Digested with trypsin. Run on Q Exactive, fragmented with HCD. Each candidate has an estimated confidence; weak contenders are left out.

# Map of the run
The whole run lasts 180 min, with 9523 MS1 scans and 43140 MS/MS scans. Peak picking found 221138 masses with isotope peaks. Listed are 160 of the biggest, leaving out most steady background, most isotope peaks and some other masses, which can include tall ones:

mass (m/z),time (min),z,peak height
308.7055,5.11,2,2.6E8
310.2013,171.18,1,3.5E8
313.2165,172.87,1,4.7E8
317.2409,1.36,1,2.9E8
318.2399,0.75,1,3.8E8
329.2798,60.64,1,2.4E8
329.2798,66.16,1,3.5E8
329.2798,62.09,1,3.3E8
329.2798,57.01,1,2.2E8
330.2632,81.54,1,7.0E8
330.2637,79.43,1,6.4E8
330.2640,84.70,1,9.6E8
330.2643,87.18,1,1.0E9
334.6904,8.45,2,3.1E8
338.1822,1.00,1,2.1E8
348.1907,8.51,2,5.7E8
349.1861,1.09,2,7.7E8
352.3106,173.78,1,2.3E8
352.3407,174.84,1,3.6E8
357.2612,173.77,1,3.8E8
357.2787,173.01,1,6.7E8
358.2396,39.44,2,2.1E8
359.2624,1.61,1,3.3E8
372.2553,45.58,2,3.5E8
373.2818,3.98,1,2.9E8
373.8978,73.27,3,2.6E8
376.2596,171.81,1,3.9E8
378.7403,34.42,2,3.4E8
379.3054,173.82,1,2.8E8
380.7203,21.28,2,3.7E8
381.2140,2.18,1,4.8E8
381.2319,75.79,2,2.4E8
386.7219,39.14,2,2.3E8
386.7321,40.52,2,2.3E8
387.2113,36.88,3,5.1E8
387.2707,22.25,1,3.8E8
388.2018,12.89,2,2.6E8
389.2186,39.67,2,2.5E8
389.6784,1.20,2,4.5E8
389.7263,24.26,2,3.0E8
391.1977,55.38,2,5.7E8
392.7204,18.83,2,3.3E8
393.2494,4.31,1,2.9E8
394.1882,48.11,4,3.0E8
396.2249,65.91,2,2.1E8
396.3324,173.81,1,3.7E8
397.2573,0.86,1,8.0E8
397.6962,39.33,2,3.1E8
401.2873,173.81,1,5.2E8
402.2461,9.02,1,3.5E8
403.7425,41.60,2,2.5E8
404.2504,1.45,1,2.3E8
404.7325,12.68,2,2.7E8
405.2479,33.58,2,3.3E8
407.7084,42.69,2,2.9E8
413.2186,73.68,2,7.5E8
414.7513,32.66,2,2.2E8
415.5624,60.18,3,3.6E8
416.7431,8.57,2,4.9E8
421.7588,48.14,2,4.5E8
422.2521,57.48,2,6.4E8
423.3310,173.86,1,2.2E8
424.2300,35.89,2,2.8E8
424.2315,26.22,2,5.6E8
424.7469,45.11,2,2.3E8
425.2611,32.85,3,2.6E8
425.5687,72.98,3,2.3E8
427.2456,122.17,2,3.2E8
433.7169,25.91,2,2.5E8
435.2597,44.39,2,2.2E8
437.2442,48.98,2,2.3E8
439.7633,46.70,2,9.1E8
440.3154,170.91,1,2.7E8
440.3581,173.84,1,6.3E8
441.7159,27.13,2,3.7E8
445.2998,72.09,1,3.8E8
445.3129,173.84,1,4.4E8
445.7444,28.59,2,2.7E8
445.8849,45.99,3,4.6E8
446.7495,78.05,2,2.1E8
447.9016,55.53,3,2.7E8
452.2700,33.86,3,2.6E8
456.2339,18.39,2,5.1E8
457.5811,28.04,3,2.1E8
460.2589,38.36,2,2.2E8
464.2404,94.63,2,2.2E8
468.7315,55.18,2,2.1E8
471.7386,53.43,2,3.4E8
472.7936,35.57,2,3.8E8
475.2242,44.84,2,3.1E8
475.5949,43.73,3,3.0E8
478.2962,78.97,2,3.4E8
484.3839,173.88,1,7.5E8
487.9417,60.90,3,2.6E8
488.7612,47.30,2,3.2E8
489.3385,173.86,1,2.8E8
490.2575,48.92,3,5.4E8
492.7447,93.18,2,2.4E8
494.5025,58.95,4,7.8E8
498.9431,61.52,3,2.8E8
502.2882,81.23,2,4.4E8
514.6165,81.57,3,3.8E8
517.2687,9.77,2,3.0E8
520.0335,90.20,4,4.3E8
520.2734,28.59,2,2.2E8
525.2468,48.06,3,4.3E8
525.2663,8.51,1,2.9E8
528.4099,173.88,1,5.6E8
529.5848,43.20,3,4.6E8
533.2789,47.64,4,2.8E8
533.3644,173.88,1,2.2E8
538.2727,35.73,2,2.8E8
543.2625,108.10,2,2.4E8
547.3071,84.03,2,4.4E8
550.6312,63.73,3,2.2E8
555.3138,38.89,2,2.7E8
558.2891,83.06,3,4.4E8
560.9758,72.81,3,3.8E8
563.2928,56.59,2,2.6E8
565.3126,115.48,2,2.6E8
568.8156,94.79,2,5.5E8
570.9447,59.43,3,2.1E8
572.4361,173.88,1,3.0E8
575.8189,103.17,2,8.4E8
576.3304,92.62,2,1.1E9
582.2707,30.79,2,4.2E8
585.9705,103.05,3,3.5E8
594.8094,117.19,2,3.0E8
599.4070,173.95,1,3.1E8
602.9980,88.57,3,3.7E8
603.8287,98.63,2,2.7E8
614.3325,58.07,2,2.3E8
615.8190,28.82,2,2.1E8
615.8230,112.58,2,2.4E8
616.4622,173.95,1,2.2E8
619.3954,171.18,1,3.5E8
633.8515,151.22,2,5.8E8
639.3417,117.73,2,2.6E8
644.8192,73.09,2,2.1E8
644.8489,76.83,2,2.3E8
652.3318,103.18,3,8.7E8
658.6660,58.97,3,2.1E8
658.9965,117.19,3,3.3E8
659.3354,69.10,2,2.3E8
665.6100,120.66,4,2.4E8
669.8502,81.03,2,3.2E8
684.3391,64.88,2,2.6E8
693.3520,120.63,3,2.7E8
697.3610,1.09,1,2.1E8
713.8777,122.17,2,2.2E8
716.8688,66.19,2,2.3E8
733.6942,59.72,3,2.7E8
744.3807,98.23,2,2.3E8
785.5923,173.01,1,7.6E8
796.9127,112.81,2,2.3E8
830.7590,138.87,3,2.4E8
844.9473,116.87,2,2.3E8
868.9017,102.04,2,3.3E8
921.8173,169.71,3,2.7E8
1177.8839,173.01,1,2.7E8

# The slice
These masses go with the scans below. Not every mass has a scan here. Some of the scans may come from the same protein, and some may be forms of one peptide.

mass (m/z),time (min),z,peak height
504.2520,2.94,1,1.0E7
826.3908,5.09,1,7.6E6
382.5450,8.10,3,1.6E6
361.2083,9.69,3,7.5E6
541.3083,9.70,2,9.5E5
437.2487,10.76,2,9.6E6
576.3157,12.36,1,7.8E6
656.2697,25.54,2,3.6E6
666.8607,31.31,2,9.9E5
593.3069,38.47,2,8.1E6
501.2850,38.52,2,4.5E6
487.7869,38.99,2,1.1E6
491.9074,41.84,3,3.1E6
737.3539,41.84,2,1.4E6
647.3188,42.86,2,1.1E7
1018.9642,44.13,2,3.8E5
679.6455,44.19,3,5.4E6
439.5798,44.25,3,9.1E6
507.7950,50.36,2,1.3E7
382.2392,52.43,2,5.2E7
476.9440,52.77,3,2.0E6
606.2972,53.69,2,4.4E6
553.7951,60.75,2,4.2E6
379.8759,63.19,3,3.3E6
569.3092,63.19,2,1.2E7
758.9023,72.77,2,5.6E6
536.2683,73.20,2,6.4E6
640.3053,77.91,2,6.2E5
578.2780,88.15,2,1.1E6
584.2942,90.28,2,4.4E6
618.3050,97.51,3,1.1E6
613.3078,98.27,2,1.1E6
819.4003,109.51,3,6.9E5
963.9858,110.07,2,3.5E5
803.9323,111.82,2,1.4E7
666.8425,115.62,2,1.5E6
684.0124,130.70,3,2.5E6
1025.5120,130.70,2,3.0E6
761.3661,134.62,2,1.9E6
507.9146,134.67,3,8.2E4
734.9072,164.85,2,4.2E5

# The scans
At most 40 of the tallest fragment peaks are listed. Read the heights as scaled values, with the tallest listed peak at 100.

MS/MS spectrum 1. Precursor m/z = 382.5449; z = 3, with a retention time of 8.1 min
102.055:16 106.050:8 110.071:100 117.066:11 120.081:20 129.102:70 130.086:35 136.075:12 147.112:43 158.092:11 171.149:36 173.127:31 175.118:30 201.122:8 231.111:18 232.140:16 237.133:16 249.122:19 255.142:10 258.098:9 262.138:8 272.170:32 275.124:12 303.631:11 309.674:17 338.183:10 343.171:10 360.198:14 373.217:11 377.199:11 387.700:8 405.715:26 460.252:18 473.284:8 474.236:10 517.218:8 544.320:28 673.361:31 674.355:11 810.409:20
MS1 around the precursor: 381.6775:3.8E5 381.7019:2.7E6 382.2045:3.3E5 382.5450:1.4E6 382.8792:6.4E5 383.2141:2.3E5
Likeliest peptide: VVHHEALQGR [99%]
Explained peaks: y1 at 175.118, y2 at 232.140, y3 at 360.198, y4 at 473.284, y5 at 544.320, y6 at 673.361, y7 at 810.409, y7^2 at 405.715, y8^2 at 474.236, b4^2 at 237.133, y1-NH3 at 158.092, y3-NH3 at 343.171, a2 at 171.149, internal-HH at 275.124, imm(E) at 102.055, imm(H) at 110.071

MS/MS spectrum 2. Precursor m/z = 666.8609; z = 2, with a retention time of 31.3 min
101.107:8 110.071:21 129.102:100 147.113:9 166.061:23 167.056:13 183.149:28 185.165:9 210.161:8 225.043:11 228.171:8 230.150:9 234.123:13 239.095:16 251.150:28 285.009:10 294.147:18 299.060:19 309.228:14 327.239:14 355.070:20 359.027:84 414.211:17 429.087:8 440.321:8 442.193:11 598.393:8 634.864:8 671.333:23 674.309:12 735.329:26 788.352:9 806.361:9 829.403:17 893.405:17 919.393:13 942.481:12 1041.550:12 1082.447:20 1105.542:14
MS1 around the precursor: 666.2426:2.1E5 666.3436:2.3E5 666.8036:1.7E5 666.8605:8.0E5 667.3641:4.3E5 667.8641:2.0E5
Likeliest peptide: KVVISAPATGDM(+15.99)K [99%]
Explained peaks: y1 at 147.113, y2 at 294.147, y7 at 735.329, y8 at 806.361, y9 at 893.405, y11 at 1105.542, b2 at 228.171, b3 at 327.239, b4 at 440.321, b6 at 598.393, y1-H2O at 129.102, y2-CH4SO at 230.150, y7-CH4SO at 671.333, y8-H2O at 788.352, y9-CH4SO at 829.403, y10-CH4SO at 942.481, y11-CH4SO at 1041.550, b2-H2O at 210.161, b3-H2O at 309.228, a1 at 101.107, prec-CH4SO^2 at 634.864, internal-PATGD at 442.193

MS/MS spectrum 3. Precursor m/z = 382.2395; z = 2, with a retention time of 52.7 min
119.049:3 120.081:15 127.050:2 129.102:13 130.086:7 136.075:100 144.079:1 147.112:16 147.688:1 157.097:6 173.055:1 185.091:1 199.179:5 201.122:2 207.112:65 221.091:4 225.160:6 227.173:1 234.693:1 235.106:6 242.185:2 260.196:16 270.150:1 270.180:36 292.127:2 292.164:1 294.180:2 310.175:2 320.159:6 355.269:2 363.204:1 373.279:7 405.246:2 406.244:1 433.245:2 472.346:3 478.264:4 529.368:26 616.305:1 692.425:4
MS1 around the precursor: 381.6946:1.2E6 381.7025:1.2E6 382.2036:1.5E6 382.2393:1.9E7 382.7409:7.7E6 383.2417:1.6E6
Likeliest peptide: AYGVLIK [99%]
Explained peaks: y1 at 147.112, y2 at 260.196, y3 at 373.279, y4 at 472.346, y5 at 529.368, y6 at 692.425, b2 at 235.106, b3 at 292.127, y1-H2O at 129.102, y1-NH3 at 130.086, y2-H2O at 242.185, y3-H2O at 355.269, a2 at 207.112, internal-GV at 157.097, internal-LI-CO at 199.179, internal-YG at 221.091, internal-LI at 227.173, internal-GVL at 270.180, internal-YGV at 320.159, internal-YGVL at 433.245, imm(Y) at 136.075

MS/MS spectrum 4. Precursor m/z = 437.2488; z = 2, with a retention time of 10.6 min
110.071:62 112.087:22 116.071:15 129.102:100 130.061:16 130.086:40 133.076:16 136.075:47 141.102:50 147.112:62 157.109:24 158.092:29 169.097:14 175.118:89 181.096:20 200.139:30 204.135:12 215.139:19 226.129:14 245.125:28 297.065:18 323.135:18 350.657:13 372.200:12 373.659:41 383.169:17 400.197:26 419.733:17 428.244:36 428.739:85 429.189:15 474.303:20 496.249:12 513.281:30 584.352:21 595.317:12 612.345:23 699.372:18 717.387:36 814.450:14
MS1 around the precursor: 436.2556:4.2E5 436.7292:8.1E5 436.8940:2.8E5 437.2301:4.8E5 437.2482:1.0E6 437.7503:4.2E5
Likeliest peptide: RNELVSR [99%]
Explained peaks: y1 at 175.118, y4 at 474.303, y6 at 717.387, b3 at 400.197, b4 at 513.281, b5 at 612.345, b6 at 699.372, y1-H2O at 157.109, y1-NH3 at 158.092, y2-NH3 at 245.125, b3-NH3 at 383.169, b4-NH3 at 496.249, b5-NH3 at 595.317, a3 at 372.200, a5 at 584.352, prec-H2O^2 at 428.244, prec-NH3^2 at 428.739, imm(R-NH3) at 112.087

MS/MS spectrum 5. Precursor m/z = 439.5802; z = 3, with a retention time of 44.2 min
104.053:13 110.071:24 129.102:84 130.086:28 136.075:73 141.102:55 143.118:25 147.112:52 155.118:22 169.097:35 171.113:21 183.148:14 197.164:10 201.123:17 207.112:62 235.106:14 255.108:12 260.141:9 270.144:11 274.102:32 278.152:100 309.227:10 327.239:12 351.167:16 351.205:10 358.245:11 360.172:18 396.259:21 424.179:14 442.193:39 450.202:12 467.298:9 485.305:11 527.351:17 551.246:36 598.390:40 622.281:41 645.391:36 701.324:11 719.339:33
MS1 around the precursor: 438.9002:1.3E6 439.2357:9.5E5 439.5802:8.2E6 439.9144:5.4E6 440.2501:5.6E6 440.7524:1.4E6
Relative to scan 2, the neutral mass is about 15.99 Da lighter. Recurring here: that scan's b3, b6 and y1. Shifted by that mass: that scan's y2 to 278.152, y7 to 719.339.
Likeliest peptide: KVVISAPATGDMK [99%]
Explained peaks: y1 at 147.112, y2 at 278.152, y4 at 450.202, y5 at 551.246, y6 at 622.281, y7 at 719.339, y7^2 at 360.172, b3 at 327.239, b5 at 527.351, b6 at 598.390, y1-H2O at 129.102, y1-NH3 at 130.086, y2-H2O at 260.141, y7-H2O at 701.324, y7-H2O^2 at 351.167, b3-H2O at 309.227, b3-H2O^2 at 155.118, internal-AP-CO at 141.102, internal-AP at 169.097, internal-IS at 201.123, internal-PAT at 270.144, internal-TGD at 274.102, internal-PATGD at 442.193, imm(M) at 104.053

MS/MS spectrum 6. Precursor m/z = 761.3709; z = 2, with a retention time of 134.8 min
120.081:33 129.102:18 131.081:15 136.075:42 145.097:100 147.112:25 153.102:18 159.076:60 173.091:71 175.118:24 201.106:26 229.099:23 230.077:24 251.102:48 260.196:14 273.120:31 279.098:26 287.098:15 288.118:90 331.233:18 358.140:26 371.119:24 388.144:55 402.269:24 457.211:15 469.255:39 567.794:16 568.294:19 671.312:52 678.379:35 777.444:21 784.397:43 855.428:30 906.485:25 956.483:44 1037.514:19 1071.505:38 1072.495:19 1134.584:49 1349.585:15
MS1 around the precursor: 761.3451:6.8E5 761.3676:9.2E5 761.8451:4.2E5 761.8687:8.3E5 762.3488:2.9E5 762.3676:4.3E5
Likeliest peptide: TGNDPMEVFEAALK [99%]
Explained peaks: y1 at 147.112, y2 at 260.196, y3 at 331.233, y4 at 402.269, y6 at 678.379, y7 at 777.444, y8 at 906.485, y10 at 1134.584, y10^2 at 567.794, b2 at 159.076, b3 at 273.120, b4 at 388.144, y1-H2O at 129.102, b4-NH3 at 371.119, a2 at 131.081, internal-GND at 287.098, internal-PME at 358.140, internal-PMEV at 457.211, imm(F) at 120.081, y10^2 isotope at 568.294

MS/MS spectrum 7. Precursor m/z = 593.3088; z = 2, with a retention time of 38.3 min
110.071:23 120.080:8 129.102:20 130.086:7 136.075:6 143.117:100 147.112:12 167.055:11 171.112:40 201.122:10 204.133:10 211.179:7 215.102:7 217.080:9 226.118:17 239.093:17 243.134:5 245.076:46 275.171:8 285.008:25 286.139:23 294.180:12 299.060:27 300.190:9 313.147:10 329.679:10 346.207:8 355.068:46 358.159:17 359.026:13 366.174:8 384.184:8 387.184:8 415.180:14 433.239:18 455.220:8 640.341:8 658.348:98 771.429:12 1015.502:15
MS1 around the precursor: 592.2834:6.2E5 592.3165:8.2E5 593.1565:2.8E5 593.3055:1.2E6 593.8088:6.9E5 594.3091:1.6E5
Likeliest peptide: AVDELPQSAAGK [99%]
Explained peaks: y1 at 147.112, y2 at 204.133, y3 at 275.171, y4 at 346.207, y5 at 433.239, y7 at 658.348, y7^2 at 329.679, y8 at 771.429, y10 at 1015.502, b2 at 171.112, b3 at 286.139, b4 at 415.180, y1-H2O at 129.102, y1-NH3 at 130.086, y7-H2O at 640.341, a2 at 143.117, a4 at 387.184, internal-VD at 215.102, internal-DE-CO at 217.080, internal-PQ at 226.118, internal-EL at 243.134, internal-DE at 245.076, internal-PQS at 313.147, internal-DEL at 358.159, internal-PQSA at 384.184, internal-PQSAA at 455.220

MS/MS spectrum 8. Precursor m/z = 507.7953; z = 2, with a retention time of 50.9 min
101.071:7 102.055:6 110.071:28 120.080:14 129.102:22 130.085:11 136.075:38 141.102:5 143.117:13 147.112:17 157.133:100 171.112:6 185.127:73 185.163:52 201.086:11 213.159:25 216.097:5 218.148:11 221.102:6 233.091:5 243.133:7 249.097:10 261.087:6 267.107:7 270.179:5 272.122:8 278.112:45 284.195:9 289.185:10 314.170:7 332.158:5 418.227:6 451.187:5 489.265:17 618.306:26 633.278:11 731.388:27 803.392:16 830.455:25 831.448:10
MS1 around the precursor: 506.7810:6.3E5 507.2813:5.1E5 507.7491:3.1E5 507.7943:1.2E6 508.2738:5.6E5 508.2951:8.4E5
Likeliest peptide: AIVLEAEAAK [99%]
Explained peaks: y1 at 147.112, y2 at 218.148, y3 at 289.185, y4 at 418.227, y5 at 489.265, y6 at 618.306, y7 at 731.388, y8 at 830.455, b2 at 185.127, b3 at 284.195, y1-H2O at 129.102, y1-NH3 at 130.085, a2 at 157.133, internal-IV-CO at 185.163, internal-EA at 201.086, internal-IV at 213.159, internal-LE at 243.133, internal-AEA at 272.122, internal-LEA at 314.170, imm(E) at 102.055

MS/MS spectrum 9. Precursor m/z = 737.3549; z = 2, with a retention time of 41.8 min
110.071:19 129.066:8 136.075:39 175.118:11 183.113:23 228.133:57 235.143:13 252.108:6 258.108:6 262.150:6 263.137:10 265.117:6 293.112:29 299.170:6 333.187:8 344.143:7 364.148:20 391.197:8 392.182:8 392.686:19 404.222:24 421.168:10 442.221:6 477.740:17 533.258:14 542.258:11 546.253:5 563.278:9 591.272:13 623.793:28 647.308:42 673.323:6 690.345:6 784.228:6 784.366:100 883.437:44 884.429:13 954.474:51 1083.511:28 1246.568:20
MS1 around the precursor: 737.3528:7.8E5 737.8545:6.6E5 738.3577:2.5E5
Likeliest peptide: GAVYEAVHNEAASR [99%]
Explained peaks: y1 at 175.118, y2 at 262.150, y3 at 333.187, y4 at 404.222, y5 at 533.258, y6 at 647.308, y7 at 784.366, y7^2 at 392.686, y8 at 883.437, y8^2 at 442.221, y9 at 954.474, y9^2 at 477.740, y10 at 1083.511, y10^2 at 542.258, y11 at 1246.568, y11^2 at 623.793, y12^2 at 673.323, b2 at 129.066, b3 at 228.133, b4 at 391.197, b6 at 591.272, b7 at 690.345, a6 at 563.278, internal-VY-CO at 235.143, internal-HN at 252.108, internal-VY at 263.137, internal-YE-CO at 265.117, internal-YE at 293.112, internal-YEA at 364.148, internal-VYE at 392.182, imm(H) at 110.071, imm(Y) at 136.075

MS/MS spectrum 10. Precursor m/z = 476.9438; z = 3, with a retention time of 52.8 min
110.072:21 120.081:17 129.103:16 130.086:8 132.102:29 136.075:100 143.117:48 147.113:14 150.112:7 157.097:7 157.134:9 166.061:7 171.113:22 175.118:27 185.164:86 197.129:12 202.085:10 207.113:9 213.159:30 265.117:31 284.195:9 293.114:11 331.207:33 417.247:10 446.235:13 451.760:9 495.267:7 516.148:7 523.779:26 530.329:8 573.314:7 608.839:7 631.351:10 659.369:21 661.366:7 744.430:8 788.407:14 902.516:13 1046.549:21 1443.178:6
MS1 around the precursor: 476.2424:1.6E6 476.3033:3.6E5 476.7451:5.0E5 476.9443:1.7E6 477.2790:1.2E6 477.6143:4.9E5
Likeliest peptide: VIAVGSGTLK(+57.02)DGVR [90%]
Explained peaks: y1 at 175.118, y3 at 331.207, y4 at 446.235, y5 at 631.351, y6 at 744.430, y8 at 902.516, y8^2 at 451.760, y9^2 at 495.267, y10 at 1046.549, y10^2 at 523.779, y11^2 at 573.314, y12^2 at 608.839, b2 at 213.159, b3 at 284.195, a2 at 185.164, internal-VG-CO at 129.103, internal-AV-CO at 143.117, internal-VG at 157.097, internal-AV at 171.113

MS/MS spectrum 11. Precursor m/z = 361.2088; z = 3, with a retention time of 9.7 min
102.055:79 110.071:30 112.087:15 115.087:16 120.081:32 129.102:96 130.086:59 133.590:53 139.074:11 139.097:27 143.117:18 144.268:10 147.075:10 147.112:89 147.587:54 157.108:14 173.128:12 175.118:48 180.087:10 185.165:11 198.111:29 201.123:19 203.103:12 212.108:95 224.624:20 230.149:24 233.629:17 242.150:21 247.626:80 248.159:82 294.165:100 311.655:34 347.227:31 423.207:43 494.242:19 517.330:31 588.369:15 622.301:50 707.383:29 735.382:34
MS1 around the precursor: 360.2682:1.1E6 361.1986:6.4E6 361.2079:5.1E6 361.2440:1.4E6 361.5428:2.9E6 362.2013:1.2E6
Likeliest peptide: RHEAAGLVTK [99%]
Explained peaks: y1 at 147.112, y2 at 248.159, y3 at 347.227, y5 at 517.330, y6 at 588.369, b2 at 294.165, b2^2 at 147.587, b3 at 423.207, b3^2 at 212.108, b4 at 494.242, b4^2 at 247.626, b6 at 622.301, b6^2 at 311.655, b7 at 735.382, y1-H2O at 129.102, y1-NH3 at 130.086, y2-H2O at 230.149, b2-NH3^2 at 139.074, b3-H2O^2 at 203.103, internal-VT-CO at 173.128, internal-VT at 201.123, internal-AGL at 242.150, imm(E) at 102.055, imm(H) at 110.071, imm(R-NH3) at 112.087

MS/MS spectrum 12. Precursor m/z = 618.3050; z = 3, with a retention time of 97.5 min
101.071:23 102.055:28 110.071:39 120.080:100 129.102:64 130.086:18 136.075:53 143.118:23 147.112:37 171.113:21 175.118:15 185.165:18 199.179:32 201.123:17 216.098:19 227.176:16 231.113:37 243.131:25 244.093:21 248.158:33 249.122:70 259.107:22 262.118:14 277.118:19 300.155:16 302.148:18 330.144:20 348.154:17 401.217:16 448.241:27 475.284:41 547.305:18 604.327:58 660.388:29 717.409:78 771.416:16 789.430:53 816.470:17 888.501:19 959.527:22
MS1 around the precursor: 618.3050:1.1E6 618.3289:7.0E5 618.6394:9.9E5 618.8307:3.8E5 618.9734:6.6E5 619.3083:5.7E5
Likeliest peptide: MKEEEFDQVIETNLK [90%]
Explained peaks: y1 at 147.112, y4 at 475.284, y5 at 604.327, y6 at 717.409, y7 at 816.470, y1-H2O at 129.102, y1-NH3 at 130.086, imm(Q) at 101.071, imm(E) at 102.055, imm(F) at 120.080

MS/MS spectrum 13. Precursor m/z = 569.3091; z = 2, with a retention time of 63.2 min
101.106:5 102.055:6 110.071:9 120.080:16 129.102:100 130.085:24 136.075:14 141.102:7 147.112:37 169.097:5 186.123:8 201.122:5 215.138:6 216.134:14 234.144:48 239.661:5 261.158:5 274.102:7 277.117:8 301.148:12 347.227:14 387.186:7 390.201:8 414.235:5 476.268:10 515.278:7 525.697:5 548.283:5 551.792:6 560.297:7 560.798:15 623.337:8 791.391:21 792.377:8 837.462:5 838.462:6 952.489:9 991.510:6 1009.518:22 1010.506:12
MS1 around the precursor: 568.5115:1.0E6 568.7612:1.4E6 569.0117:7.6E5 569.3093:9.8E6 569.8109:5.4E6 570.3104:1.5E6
Likeliest peptide: KGDTLFELSK [99%]
Explained peaks: y1 at 147.112, y2 at 234.144, y3 at 347.227, y4 at 476.268, y5 at 623.337, y7 at 837.462, y8 at 952.489, y9 at 1009.518, b2 at 186.123, b3 at 301.148, b5 at 515.278, b7 at 791.391, b9 at 991.510, y1-H2O at 129.102, y1-NH3 at 130.085, y2-H2O at 216.134, b2-NH3 at 169.097, a1 at 101.106, prec-H2O^2 at 560.297, prec-NH3^2 at 560.798, internal-LS at 201.122, internal-TL at 215.138, internal-LF at 261.158, internal-GDT at 274.102, internal-FE at 277.117, internal-GDTL at 387.186, internal-LFE at 390.201, imm(E) at 102.055, imm(F) at 120.080

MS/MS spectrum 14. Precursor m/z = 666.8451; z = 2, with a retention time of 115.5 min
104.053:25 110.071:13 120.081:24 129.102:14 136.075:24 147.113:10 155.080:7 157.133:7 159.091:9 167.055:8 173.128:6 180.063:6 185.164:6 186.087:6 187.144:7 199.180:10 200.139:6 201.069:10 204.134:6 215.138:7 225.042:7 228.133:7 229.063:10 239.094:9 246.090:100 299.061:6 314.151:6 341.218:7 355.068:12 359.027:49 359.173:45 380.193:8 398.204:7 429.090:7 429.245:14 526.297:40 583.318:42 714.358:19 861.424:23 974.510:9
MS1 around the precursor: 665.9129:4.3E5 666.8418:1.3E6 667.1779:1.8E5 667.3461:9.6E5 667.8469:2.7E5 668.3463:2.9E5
Likeliest peptide: MNLLFMGPPGAGK [99%]
Explained peaks: y1 at 147.113, y2 at 204.134, y5 at 429.245, y6 at 526.297, y7 at 583.318, y8 at 714.358, y9 at 861.424, y10 at 974.510, b2 at 246.090, b3 at 359.173, y1-H2O at 129.102, b2-NH3 at 229.063, internal-GP at 155.080, internal-GAG at 186.087, internal-NL-CO at 200.139, internal-NL at 228.133, internal-NLL at 341.218, internal-PPGAG at 380.193, imm(M) at 104.053, imm(F) at 120.081

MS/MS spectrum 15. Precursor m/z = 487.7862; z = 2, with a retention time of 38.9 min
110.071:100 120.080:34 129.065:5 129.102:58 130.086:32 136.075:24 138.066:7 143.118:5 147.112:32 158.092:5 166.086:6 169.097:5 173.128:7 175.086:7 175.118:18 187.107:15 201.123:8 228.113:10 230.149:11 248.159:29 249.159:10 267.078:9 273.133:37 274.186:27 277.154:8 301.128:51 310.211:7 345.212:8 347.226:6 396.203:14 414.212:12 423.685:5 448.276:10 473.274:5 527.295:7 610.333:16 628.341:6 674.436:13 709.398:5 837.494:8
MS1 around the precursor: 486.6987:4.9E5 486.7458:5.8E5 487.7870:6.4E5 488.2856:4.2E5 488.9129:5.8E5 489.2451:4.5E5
Likeliest peptide: HYIITVTK [99%]
Explained peaks: y1 at 147.112, y2 at 248.159, y3 at 347.226, y4 at 448.276, y6 at 674.436, y7 at 837.494, b2 at 301.128, b3 at 414.212, b4 at 527.295, b5 at 628.341, y1-H2O at 129.102, y1-NH3 at 130.086, y2-H2O at 230.149, b3-H2O at 396.203, b5-H2O at 610.333, b6-H2O at 709.398, a2 at 273.133, internal-TV-CO at 173.128, internal-TV at 201.123, internal-YI-CO at 249.159, internal-YI at 277.154, imm(H) at 110.071, imm(Y) at 136.075

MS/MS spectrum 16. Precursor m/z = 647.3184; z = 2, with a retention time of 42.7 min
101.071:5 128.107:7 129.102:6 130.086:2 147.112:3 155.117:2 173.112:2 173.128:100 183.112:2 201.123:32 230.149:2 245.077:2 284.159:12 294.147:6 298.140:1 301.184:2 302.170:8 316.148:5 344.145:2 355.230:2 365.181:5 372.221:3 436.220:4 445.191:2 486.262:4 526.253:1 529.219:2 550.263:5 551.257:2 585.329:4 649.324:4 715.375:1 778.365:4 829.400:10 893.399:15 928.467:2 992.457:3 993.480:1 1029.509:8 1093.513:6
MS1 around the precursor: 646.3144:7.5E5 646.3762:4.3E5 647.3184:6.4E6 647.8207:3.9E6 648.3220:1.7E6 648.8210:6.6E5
Likeliest peptide: TVTVDEVNAAM(+15.99)K [99%]
Explained peaks: y1 at 147.112, y2 at 294.147, y3 at 365.181, y4 at 436.220, y5 at 550.263, y6 at 649.324, y7 at 778.365, y8 at 893.399, y9 at 992.457, y10 at 1093.513, b2 at 201.123, b3 at 302.170, y1-H2O at 129.102, y1-NH3 at 130.086, y2-CH4SO at 230.149, y3-CH4SO at 301.184, y4-CH4SO at 372.221, y5-CH4SO at 486.262, y6-CH4SO at 585.329, y8-CH4SO at 829.400, y9-CH4SO at 928.467, y10-CH4SO at 1029.509, b2-H2O at 183.112, b3-H2O at 284.159, a2 at 173.128, internal-DE at 245.077, internal-TVD-H2O at 298.140, internal-TVD at 316.148, internal-VDE at 344.145, internal-TVDE at 445.191

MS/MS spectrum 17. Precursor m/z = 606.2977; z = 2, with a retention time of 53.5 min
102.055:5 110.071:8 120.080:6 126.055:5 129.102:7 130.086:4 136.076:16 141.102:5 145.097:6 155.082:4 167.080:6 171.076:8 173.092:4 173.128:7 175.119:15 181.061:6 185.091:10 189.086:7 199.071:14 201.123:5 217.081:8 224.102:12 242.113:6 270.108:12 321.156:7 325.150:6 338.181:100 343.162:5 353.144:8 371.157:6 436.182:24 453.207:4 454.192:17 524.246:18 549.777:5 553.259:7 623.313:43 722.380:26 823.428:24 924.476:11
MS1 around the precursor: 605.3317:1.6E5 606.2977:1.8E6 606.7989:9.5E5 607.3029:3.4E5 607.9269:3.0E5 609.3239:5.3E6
Likeliest peptide: ESATTVVADYR [99%]
Explained peaks: y1 at 175.119, y2 at 338.181, y3 at 453.207, y4 at 524.246, y5 at 623.313, y6 at 722.380, y7 at 823.428, y8 at 924.476, b2 at 217.081, y2-NH3 at 321.156, y3-NH3 at 436.182, b2-H2O at 199.071, b3-H2O at 270.108, b4-H2O at 371.157, a1 at 102.055, a2 at 189.086, internal-AT-CO at 145.097, internal-AT-H2O at 155.082, internal-AT at 173.092, internal-TV-CO at 173.128, internal-TV at 201.123, imm(Y) at 136.076

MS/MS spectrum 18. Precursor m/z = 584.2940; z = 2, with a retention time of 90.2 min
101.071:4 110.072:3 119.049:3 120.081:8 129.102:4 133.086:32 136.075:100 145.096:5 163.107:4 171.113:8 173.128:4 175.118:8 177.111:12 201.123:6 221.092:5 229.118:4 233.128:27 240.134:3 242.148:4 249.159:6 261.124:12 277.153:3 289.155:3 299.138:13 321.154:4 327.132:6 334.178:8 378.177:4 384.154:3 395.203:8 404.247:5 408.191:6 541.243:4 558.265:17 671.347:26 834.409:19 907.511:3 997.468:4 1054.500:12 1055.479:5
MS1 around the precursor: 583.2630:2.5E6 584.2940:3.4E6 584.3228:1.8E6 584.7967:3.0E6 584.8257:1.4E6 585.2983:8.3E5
Likeliest peptide: LGYYLYGYR [99%]
Explained peaks: y1 at 175.118, y3 at 395.203, y4 at 558.265, y5 at 671.347, y6 at 834.409, y7 at 997.468, y8 at 1054.500, b2 at 171.113, b3 at 334.178, y2-NH3 at 321.154, y3-NH3 at 378.177, y4-NH3 at 541.243, internal-GY at 221.092, internal-YL-CO at 249.159, internal-YL at 277.153, internal-YY-CO at 299.138, internal-YY at 327.132, internal-GYY at 384.154, imm(Y) at 136.075

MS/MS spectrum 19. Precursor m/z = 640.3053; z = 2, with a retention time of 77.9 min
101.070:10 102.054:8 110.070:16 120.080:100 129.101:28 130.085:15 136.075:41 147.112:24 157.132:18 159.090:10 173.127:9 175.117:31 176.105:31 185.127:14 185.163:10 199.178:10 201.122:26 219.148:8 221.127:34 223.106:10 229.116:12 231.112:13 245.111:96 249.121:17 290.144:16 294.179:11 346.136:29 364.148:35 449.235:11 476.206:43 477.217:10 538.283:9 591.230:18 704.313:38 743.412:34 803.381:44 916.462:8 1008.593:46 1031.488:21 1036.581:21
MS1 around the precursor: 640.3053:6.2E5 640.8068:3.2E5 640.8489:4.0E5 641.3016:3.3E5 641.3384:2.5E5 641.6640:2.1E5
Likeliest peptide: FTDIVIDGEDR [99%]
Explained peaks: y1 at 175.117, y2 at 290.144, y4 at 476.206, y5 at 591.230, y6 at 704.313, y7 at 803.381, y8 at 916.462, y9 at 1031.488, b2 at 249.121, b3 at 364.148, b2-H2O at 231.112, b3-H2O at 346.136, a2 at 221.127, internal-DI-CO at 201.122, internal-DI at 229.116, imm(E) at 102.054, imm(F) at 120.080

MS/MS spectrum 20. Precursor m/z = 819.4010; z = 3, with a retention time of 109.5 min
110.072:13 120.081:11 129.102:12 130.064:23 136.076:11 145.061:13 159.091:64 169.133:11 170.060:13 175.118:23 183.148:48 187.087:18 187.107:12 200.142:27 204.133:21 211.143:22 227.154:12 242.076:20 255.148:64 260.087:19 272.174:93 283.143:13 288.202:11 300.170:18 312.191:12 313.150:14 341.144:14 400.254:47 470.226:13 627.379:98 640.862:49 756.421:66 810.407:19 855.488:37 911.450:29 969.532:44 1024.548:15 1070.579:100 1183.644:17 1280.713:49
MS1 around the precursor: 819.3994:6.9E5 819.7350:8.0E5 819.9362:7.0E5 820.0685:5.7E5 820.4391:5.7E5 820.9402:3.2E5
Likeliest peptide: WLSTNSLDVEESALTGESHPVGK [90%]
Explained peaks: y2 at 204.133, y4 at 400.254, y8 at 810.407, y9 at 911.450, b2 at 300.170, y1-H2O at 129.102, y2-NH3 at 187.107, a2 at 272.174, imm(H) at 110.072, imm(W) at 159.091

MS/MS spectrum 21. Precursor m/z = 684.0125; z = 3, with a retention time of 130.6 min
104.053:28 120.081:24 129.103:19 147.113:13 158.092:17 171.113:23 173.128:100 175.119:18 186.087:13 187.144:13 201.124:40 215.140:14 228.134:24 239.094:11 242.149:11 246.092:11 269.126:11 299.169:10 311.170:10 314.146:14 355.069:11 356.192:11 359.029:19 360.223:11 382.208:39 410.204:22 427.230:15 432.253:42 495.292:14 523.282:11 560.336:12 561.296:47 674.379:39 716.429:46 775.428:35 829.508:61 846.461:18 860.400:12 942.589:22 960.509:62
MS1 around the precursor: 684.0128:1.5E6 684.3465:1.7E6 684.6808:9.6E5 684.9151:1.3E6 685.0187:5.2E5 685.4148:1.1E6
Likeliest peptide: SLGSSNSINMVNATLEGLSR [90%]
Explained peaks: y1 at 175.119, y4 at 432.253, y5 at 561.296, y6 at 674.379, y7 at 775.428, y8 at 846.461, y9 at 960.509, b2 at 201.124, b9 at 860.400, y1-NH3 at 158.092, a2 at 173.128, internal-NA at 186.087, internal-TL-CO at 187.144, internal-TL at 215.140, internal-IN at 228.134, imm(M) at 104.053
Further peaks fit a co-eluting peptide: LGANAILGVSLAAAK, 2+, precursor 684.91. Ions: y1 at 147.113, b2 at 171.113, b3 at 242.149, b4 at 356.192, y4 at 360.223, b5 at 427.230, y6 at 560.336, y8 at 716.429, y9 at 829.508, y10 at 942.589

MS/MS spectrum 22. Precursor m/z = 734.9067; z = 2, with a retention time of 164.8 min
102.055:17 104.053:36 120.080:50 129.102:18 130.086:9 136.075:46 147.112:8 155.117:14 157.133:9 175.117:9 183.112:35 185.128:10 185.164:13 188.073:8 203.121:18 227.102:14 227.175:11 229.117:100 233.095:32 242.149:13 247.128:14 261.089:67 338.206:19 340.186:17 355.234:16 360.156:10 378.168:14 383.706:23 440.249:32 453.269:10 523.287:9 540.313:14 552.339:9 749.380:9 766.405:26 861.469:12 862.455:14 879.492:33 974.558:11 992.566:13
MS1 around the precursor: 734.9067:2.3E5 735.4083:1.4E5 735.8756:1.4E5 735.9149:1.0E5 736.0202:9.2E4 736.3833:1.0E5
Likeliest peptide: QLLANPELLVMEV [99%]
Explained peaks: y2 at 247.128, y3 at 378.168, b2 at 242.149, b3 at 355.234, b5 at 540.313, b7 at 766.405, b8 at 879.492, b9 at 992.566, y2-H2O at 229.117, y3-H2O at 360.156, b3-NH3 at 338.206, b5-NH3 at 523.287, b7-NH3 at 749.380, b8-H2O at 861.469, b8-NH3 at 862.455, b9-H2O at 974.558, internal-LA-CO at 157.133, internal-LA at 185.128, internal-PE at 227.102, internal-LL at 227.175, internal-ME-CO at 233.095, internal-ME at 261.089, internal-PEL at 340.186, internal-PELL at 453.269, internal-PELLV at 552.339, imm(E) at 102.055, imm(M) at 104.053

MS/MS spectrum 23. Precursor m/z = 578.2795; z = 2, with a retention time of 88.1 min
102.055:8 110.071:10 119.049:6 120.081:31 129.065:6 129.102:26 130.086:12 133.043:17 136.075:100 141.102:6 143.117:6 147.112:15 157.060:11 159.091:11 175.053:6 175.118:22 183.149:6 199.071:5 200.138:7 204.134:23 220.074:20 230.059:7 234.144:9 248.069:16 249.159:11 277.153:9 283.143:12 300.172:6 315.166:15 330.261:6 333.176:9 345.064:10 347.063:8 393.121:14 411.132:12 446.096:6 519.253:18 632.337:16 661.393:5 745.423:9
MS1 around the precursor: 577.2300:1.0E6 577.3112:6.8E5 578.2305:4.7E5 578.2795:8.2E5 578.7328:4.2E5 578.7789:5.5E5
Likeliest peptide: C(+57.02)SYILWEGK [99%]
Explained peaks: y1 at 147.112, y2 at 204.134, y3 at 333.176, y4 at 519.253, y5 at 632.337, y6 at 745.423, b2 at 248.069, b3 at 411.132, y1-H2O at 129.102, y1-NH3 at 130.086, y3-H2O at 315.166, b2-H2O at 230.059, b3-H2O at 393.121, a1 at 133.043, a2 at 220.074, internal-YI-CO at 249.159, internal-YI at 277.153, internal-LW at 300.172, imm(E) at 102.055, imm(Y) at 136.075, imm(W) at 159.091

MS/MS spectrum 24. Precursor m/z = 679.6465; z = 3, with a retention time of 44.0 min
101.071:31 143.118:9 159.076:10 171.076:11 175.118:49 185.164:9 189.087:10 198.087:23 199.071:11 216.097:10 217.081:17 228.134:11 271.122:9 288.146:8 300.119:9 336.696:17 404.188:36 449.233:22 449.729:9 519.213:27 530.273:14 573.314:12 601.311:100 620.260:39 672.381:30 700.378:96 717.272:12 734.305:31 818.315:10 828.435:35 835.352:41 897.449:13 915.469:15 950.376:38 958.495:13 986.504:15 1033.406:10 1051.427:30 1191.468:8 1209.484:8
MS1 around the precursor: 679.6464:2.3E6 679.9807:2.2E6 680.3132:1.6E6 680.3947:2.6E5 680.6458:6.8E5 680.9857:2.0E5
Likeliest peptide: MRELAVQSATDTNTDNDR [99%]
Explained peaks: y1 at 175.118, y3 at 404.188, y4 at 519.213, y5 at 620.260, y6 at 734.305, y7 at 835.352, y8 at 950.376, y9 at 1051.427, y11 at 1209.484, b2 at 288.146, b4 at 530.273, b5 at 601.311, b6 at 700.378, b7 at 828.435, b8 at 915.469, b9 at 986.504, y6-NH3 at 717.272, y7-NH3 at 818.315, y9-H2O at 1033.406, b2-NH3 at 271.122, b8-H2O at 897.449, b8-H2O^2 at 449.233, b8-NH3^2 at 449.729, a5 at 573.314, a6 at 672.381, internal-SA at 159.076, internal-TD-CO at 189.087, internal-QS-H2O at 198.087, internal-TD-H2O at 199.071, internal-QS at 216.097, internal-TD at 217.081, internal-VQ at 228.134, imm(Q) at 101.071

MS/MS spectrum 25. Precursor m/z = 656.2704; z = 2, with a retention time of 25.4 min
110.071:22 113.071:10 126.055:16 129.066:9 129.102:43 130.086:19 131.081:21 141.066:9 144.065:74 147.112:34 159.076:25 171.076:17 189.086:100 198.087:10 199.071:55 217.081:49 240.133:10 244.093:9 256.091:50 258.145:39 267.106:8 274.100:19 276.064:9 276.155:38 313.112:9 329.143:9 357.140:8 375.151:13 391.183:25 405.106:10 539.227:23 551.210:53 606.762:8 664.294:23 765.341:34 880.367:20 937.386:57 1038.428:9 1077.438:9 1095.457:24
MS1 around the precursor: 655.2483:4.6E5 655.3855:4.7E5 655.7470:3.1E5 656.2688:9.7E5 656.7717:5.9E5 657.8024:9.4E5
Likeliest peptide: DTGTGDTLC(+57.02)DEK [99%]
Explained peaks: y1 at 147.112, y2 at 276.155, y3 at 391.183, y4 at 551.210, y5 at 664.294, y6 at 765.341, y7 at 880.367, y8 at 937.386, y9 at 1038.428, y10 at 1095.457, b2 at 217.081, b3 at 274.100, b4 at 375.151, y1-H2O at 129.102, y1-NH3 at 130.086, y2-H2O at 258.145, y10-H2O at 1077.438, y10-H2O^2 at 539.227, b2-H2O at 199.071, b3-H2O at 256.091, b4-H2O at 357.140, a2 at 189.086, internal-TG-CO at 131.081, internal-TG-H2O at 141.066, internal-TG at 159.076, internal-C(+57.02)D at 276.064, internal-C(+57.02)DE at 405.106

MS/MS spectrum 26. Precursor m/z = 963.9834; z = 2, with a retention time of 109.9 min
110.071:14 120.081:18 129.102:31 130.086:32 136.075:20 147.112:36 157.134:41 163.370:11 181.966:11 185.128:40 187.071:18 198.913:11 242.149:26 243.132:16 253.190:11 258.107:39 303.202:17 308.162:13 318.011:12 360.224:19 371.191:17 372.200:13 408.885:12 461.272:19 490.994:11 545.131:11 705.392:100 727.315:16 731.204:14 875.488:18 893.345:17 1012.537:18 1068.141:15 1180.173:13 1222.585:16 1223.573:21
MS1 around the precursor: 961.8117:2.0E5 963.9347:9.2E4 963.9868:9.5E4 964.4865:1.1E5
Likeliest peptide: ALGEALDMNHGLPFTGGVK [99%]
Explained peaks: y1 at 147.112, y3 at 303.202, y4 at 360.224, y5 at 461.272, y7 at 705.392, y9 at 875.488, b2 at 185.128, b3 at 242.149, b4 at 371.191, b12 at 1222.585, y1-H2O at 129.102, y1-NH3 at 130.086, a2 at 157.134, internal-GE at 187.071, internal-GEA at 258.107, imm(H) at 110.071, imm(F) at 120.081

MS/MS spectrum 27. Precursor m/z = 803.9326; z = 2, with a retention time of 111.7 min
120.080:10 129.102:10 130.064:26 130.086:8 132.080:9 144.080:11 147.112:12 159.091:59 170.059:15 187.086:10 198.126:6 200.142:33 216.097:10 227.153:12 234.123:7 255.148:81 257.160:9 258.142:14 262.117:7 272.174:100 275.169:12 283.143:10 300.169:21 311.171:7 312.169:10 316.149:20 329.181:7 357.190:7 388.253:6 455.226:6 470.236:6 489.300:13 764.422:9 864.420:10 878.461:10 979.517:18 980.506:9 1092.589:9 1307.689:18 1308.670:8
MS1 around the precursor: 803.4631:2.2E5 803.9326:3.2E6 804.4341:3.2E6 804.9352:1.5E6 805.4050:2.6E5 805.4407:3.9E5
Likeliest peptide: WLGGTLTNFQTIQK [99%]
Explained peaks: y1 at 147.112, y2 at 275.169, y3 at 388.253, y4 at 489.300, y6 at 764.422, y7 at 878.461, y8 at 979.517, y9 at 1092.589, y12 at 1307.689, b2 at 300.169, b3 at 357.190, y1-H2O at 129.102, y1-NH3 at 130.086, y2-H2O at 257.160, y2-NH3 at 258.142, a2 at 272.174, internal-TN at 216.097, internal-NF-CO at 234.123, internal-NF at 262.117, internal-LTN-H2O at 311.171, internal-LTN at 329.181, imm(F) at 120.080, imm(W) at 159.091

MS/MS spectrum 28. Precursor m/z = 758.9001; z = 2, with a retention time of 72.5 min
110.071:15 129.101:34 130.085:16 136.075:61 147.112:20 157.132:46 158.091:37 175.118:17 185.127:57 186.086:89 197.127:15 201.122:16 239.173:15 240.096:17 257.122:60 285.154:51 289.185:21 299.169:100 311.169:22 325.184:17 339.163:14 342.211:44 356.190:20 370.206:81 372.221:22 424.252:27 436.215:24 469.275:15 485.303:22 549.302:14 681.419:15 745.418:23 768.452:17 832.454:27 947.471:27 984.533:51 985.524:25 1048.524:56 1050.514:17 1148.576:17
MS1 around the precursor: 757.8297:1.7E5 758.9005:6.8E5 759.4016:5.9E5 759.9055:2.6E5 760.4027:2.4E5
Likeliest peptide: LANAVTDSPVLM(+15.99)AAK [99%]
Explained peaks: y1 at 147.112, y3 at 289.185, y4 at 436.215, y5 at 549.302, y7 at 745.418, y8 at 832.454, y9 at 947.471, y10 at 1048.524, b2 at 185.127, b3 at 299.169, b4 at 370.206, b5 at 469.275, y1-H2O at 129.101, y1-NH3 at 130.085, y2-NH3 at 201.122, y4-CH4SO at 372.221, y5-CH4SO at 485.303, y7-CH4SO at 681.419, y8-CH4SO at 768.452, y10-CH4SO at 984.533, a2 at 157.132, a4 at 342.211, internal-AN-CO at 158.091, internal-AN at 186.086, internal-PV at 197.127, internal-ANA at 257.122, internal-NAV at 285.154, internal-ANAV at 356.190

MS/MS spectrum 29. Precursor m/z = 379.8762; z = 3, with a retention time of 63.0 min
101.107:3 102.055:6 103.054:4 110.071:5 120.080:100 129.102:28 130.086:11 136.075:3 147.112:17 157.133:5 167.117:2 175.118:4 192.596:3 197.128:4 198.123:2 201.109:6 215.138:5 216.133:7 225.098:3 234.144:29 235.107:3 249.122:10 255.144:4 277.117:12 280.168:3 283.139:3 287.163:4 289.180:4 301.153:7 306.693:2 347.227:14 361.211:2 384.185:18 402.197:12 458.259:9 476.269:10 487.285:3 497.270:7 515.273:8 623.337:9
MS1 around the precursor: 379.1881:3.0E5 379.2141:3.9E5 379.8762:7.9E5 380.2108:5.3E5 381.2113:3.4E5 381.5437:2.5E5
The same neutral mass as scan 13, in a different charge state and at about the same time. Recurring here: scan 13's y1, y2, y3, y4 and y5.
Likeliest peptide: KGDTLFELSK [99%]
Explained peaks: y1 at 147.112, y2 at 234.144, y3 at 347.227, y4 at 476.269, y5 at 623.337, b4 at 402.197, y1-H2O at 129.102, y1-NH3 at 130.086, y2-H2O at 216.133, y4-H2O at 458.259, b3-H2O at 283.139, b4-H2O at 384.185, b4-H2O^2 at 192.596, b5-H2O at 497.270, a1 at 101.107, internal-TL-H2O at 197.128, internal-TL at 215.138, internal-FE-CO at 249.122, internal-FE at 277.117, imm(E) at 102.055, imm(F) at 120.080

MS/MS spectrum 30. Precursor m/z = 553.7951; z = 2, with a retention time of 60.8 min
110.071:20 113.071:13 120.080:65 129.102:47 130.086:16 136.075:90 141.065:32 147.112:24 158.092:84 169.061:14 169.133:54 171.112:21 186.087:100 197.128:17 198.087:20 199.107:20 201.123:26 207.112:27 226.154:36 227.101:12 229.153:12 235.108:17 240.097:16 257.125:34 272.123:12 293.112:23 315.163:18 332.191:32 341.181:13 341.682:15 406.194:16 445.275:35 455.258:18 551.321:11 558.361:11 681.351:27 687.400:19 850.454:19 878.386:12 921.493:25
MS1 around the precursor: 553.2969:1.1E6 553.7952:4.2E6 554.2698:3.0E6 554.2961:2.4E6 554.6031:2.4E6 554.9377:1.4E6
Likeliest peptide: NAAYEIINAK [99%]
Explained peaks: y1 at 147.112, y3 at 332.191, y4 at 445.275, y5 at 558.361, y6 at 687.400, y8 at 921.493, b2 at 186.087, b3 at 257.125, y1-H2O at 129.102, y1-NH3 at 130.086, y2-NH3 at 201.123, y3-NH3 at 315.163, b2-NH3 at 169.061, b3-NH3 at 240.097, a2 at 158.092, internal-AY-CO at 207.112, internal-AY at 235.108, internal-YE at 293.112, internal-YEI at 406.194, imm(Y) at 136.075

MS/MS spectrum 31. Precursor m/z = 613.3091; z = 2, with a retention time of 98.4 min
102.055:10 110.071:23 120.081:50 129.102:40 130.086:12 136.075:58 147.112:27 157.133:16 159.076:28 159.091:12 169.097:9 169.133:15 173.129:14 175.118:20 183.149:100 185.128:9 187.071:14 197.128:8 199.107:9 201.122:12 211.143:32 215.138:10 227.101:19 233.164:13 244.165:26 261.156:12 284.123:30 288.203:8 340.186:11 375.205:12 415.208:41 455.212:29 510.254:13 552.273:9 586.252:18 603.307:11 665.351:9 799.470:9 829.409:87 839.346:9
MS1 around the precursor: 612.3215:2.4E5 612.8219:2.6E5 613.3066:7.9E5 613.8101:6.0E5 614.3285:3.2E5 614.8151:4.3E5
Likeliest peptide: DAPLPELDMPK [99%]
Explained peaks: y1 at 147.112, y2 at 244.165, y3 at 375.205, y7 at 829.409, y7^2 at 415.208, b2 at 187.071, b3 at 284.123, y1-H2O at 129.102, y1-NH3 at 130.086, a2 at 159.076, internal-LPE at 340.186, internal-PELD at 455.212, internal-PELDM at 586.252, internal-PLPELD at 665.351, imm(E) at 102.055

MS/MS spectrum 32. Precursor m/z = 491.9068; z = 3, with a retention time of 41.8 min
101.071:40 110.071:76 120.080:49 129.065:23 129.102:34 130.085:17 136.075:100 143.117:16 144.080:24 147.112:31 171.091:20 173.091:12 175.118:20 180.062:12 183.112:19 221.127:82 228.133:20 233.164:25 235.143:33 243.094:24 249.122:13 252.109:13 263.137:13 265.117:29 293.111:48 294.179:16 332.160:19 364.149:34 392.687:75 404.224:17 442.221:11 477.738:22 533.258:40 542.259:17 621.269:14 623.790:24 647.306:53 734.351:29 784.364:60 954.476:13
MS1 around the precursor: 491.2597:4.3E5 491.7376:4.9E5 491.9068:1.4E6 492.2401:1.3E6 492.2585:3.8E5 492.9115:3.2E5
Same neutral mass as scan 9, at another charge and at about the same time. Shared peaks include that scan's y6, y7, y7^2, y8^2, y9, y9^2, y10^2 and y11^2.
Likeliest peptide: GAVYEAVHNEAASR [99%]
Explained peaks: y1 at 175.118, y4 at 404.224, y6 at 647.306, y7 at 784.364, y7^2 at 392.687, y8^2 at 442.221, y9 at 954.476, y9^2 at 477.738, y10^2 at 542.259, y11^2 at 623.790, b2 at 129.065, b3 at 228.133, a2 at 101.071, internal-VY-CO at 235.143, internal-HN at 252.109, internal-VY at 263.137, internal-YE-CO at 265.117, internal-YE at 293.111, internal-YEA at 364.149, imm(H) at 110.071, imm(Y) at 136.075

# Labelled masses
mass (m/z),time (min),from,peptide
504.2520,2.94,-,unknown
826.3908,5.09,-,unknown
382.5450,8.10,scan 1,VVHHEALQGR
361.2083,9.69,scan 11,RHEAAGLVTK
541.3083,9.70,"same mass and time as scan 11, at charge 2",RHEAAGLVTK
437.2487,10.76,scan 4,RNELVSR
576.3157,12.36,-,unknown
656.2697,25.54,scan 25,DTGTGDTLC(+57.02)DEK
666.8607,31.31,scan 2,KVVISAPATGDM(+15.99)K
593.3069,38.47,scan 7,AVDELPQSAAGK
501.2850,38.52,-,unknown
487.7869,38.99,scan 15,HYIITVTK
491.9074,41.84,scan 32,GAVYEAVHNEAASR
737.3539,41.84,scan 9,GAVYEAVHNEAASR
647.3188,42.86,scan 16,TVTVDEVNAAM(+15.99)K
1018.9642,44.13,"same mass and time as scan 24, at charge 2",MRELAVQSATDTNTDNDR
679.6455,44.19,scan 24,MRELAVQSATDTNTDNDR
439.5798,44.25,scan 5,KVVISAPATGDMK
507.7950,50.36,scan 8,AIVLEAEAAK
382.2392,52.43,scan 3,AYGVLIK
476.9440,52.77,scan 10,VIAVGSGTLK(+57.02)DGVR
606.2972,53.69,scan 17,ESATTVVADYR
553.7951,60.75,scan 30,NAAYEIINAK
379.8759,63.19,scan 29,KGDTLFELSK
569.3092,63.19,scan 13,KGDTLFELSK
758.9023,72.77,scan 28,LANAVTDSPVLM(+15.99)AAK
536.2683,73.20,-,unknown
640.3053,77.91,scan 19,FTDIVIDGEDR
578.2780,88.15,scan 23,C(+57.02)SYILWEGK
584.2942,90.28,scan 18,LGYYLYGYR
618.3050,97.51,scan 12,MKEEEFDQVIETNLK
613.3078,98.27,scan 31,DAPLPELDMPK
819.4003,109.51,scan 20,WLSTNSLDVEESALTGESHPVGK
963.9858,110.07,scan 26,ALGEALDMNHGLPFTGGVK
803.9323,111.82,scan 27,WLGGTLTNFQTIQK
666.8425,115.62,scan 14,MNLLFMGPPGAGK
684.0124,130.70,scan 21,SLGSSNSINMVNATLEGLSR
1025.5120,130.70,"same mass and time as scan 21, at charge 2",SLGSSNSINMVNATLEGLSR
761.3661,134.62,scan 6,TGNDPMEVFEAALK
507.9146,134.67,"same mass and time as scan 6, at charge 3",TGNDPMEVFEAALK
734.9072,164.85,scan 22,QLLANPELLVMEV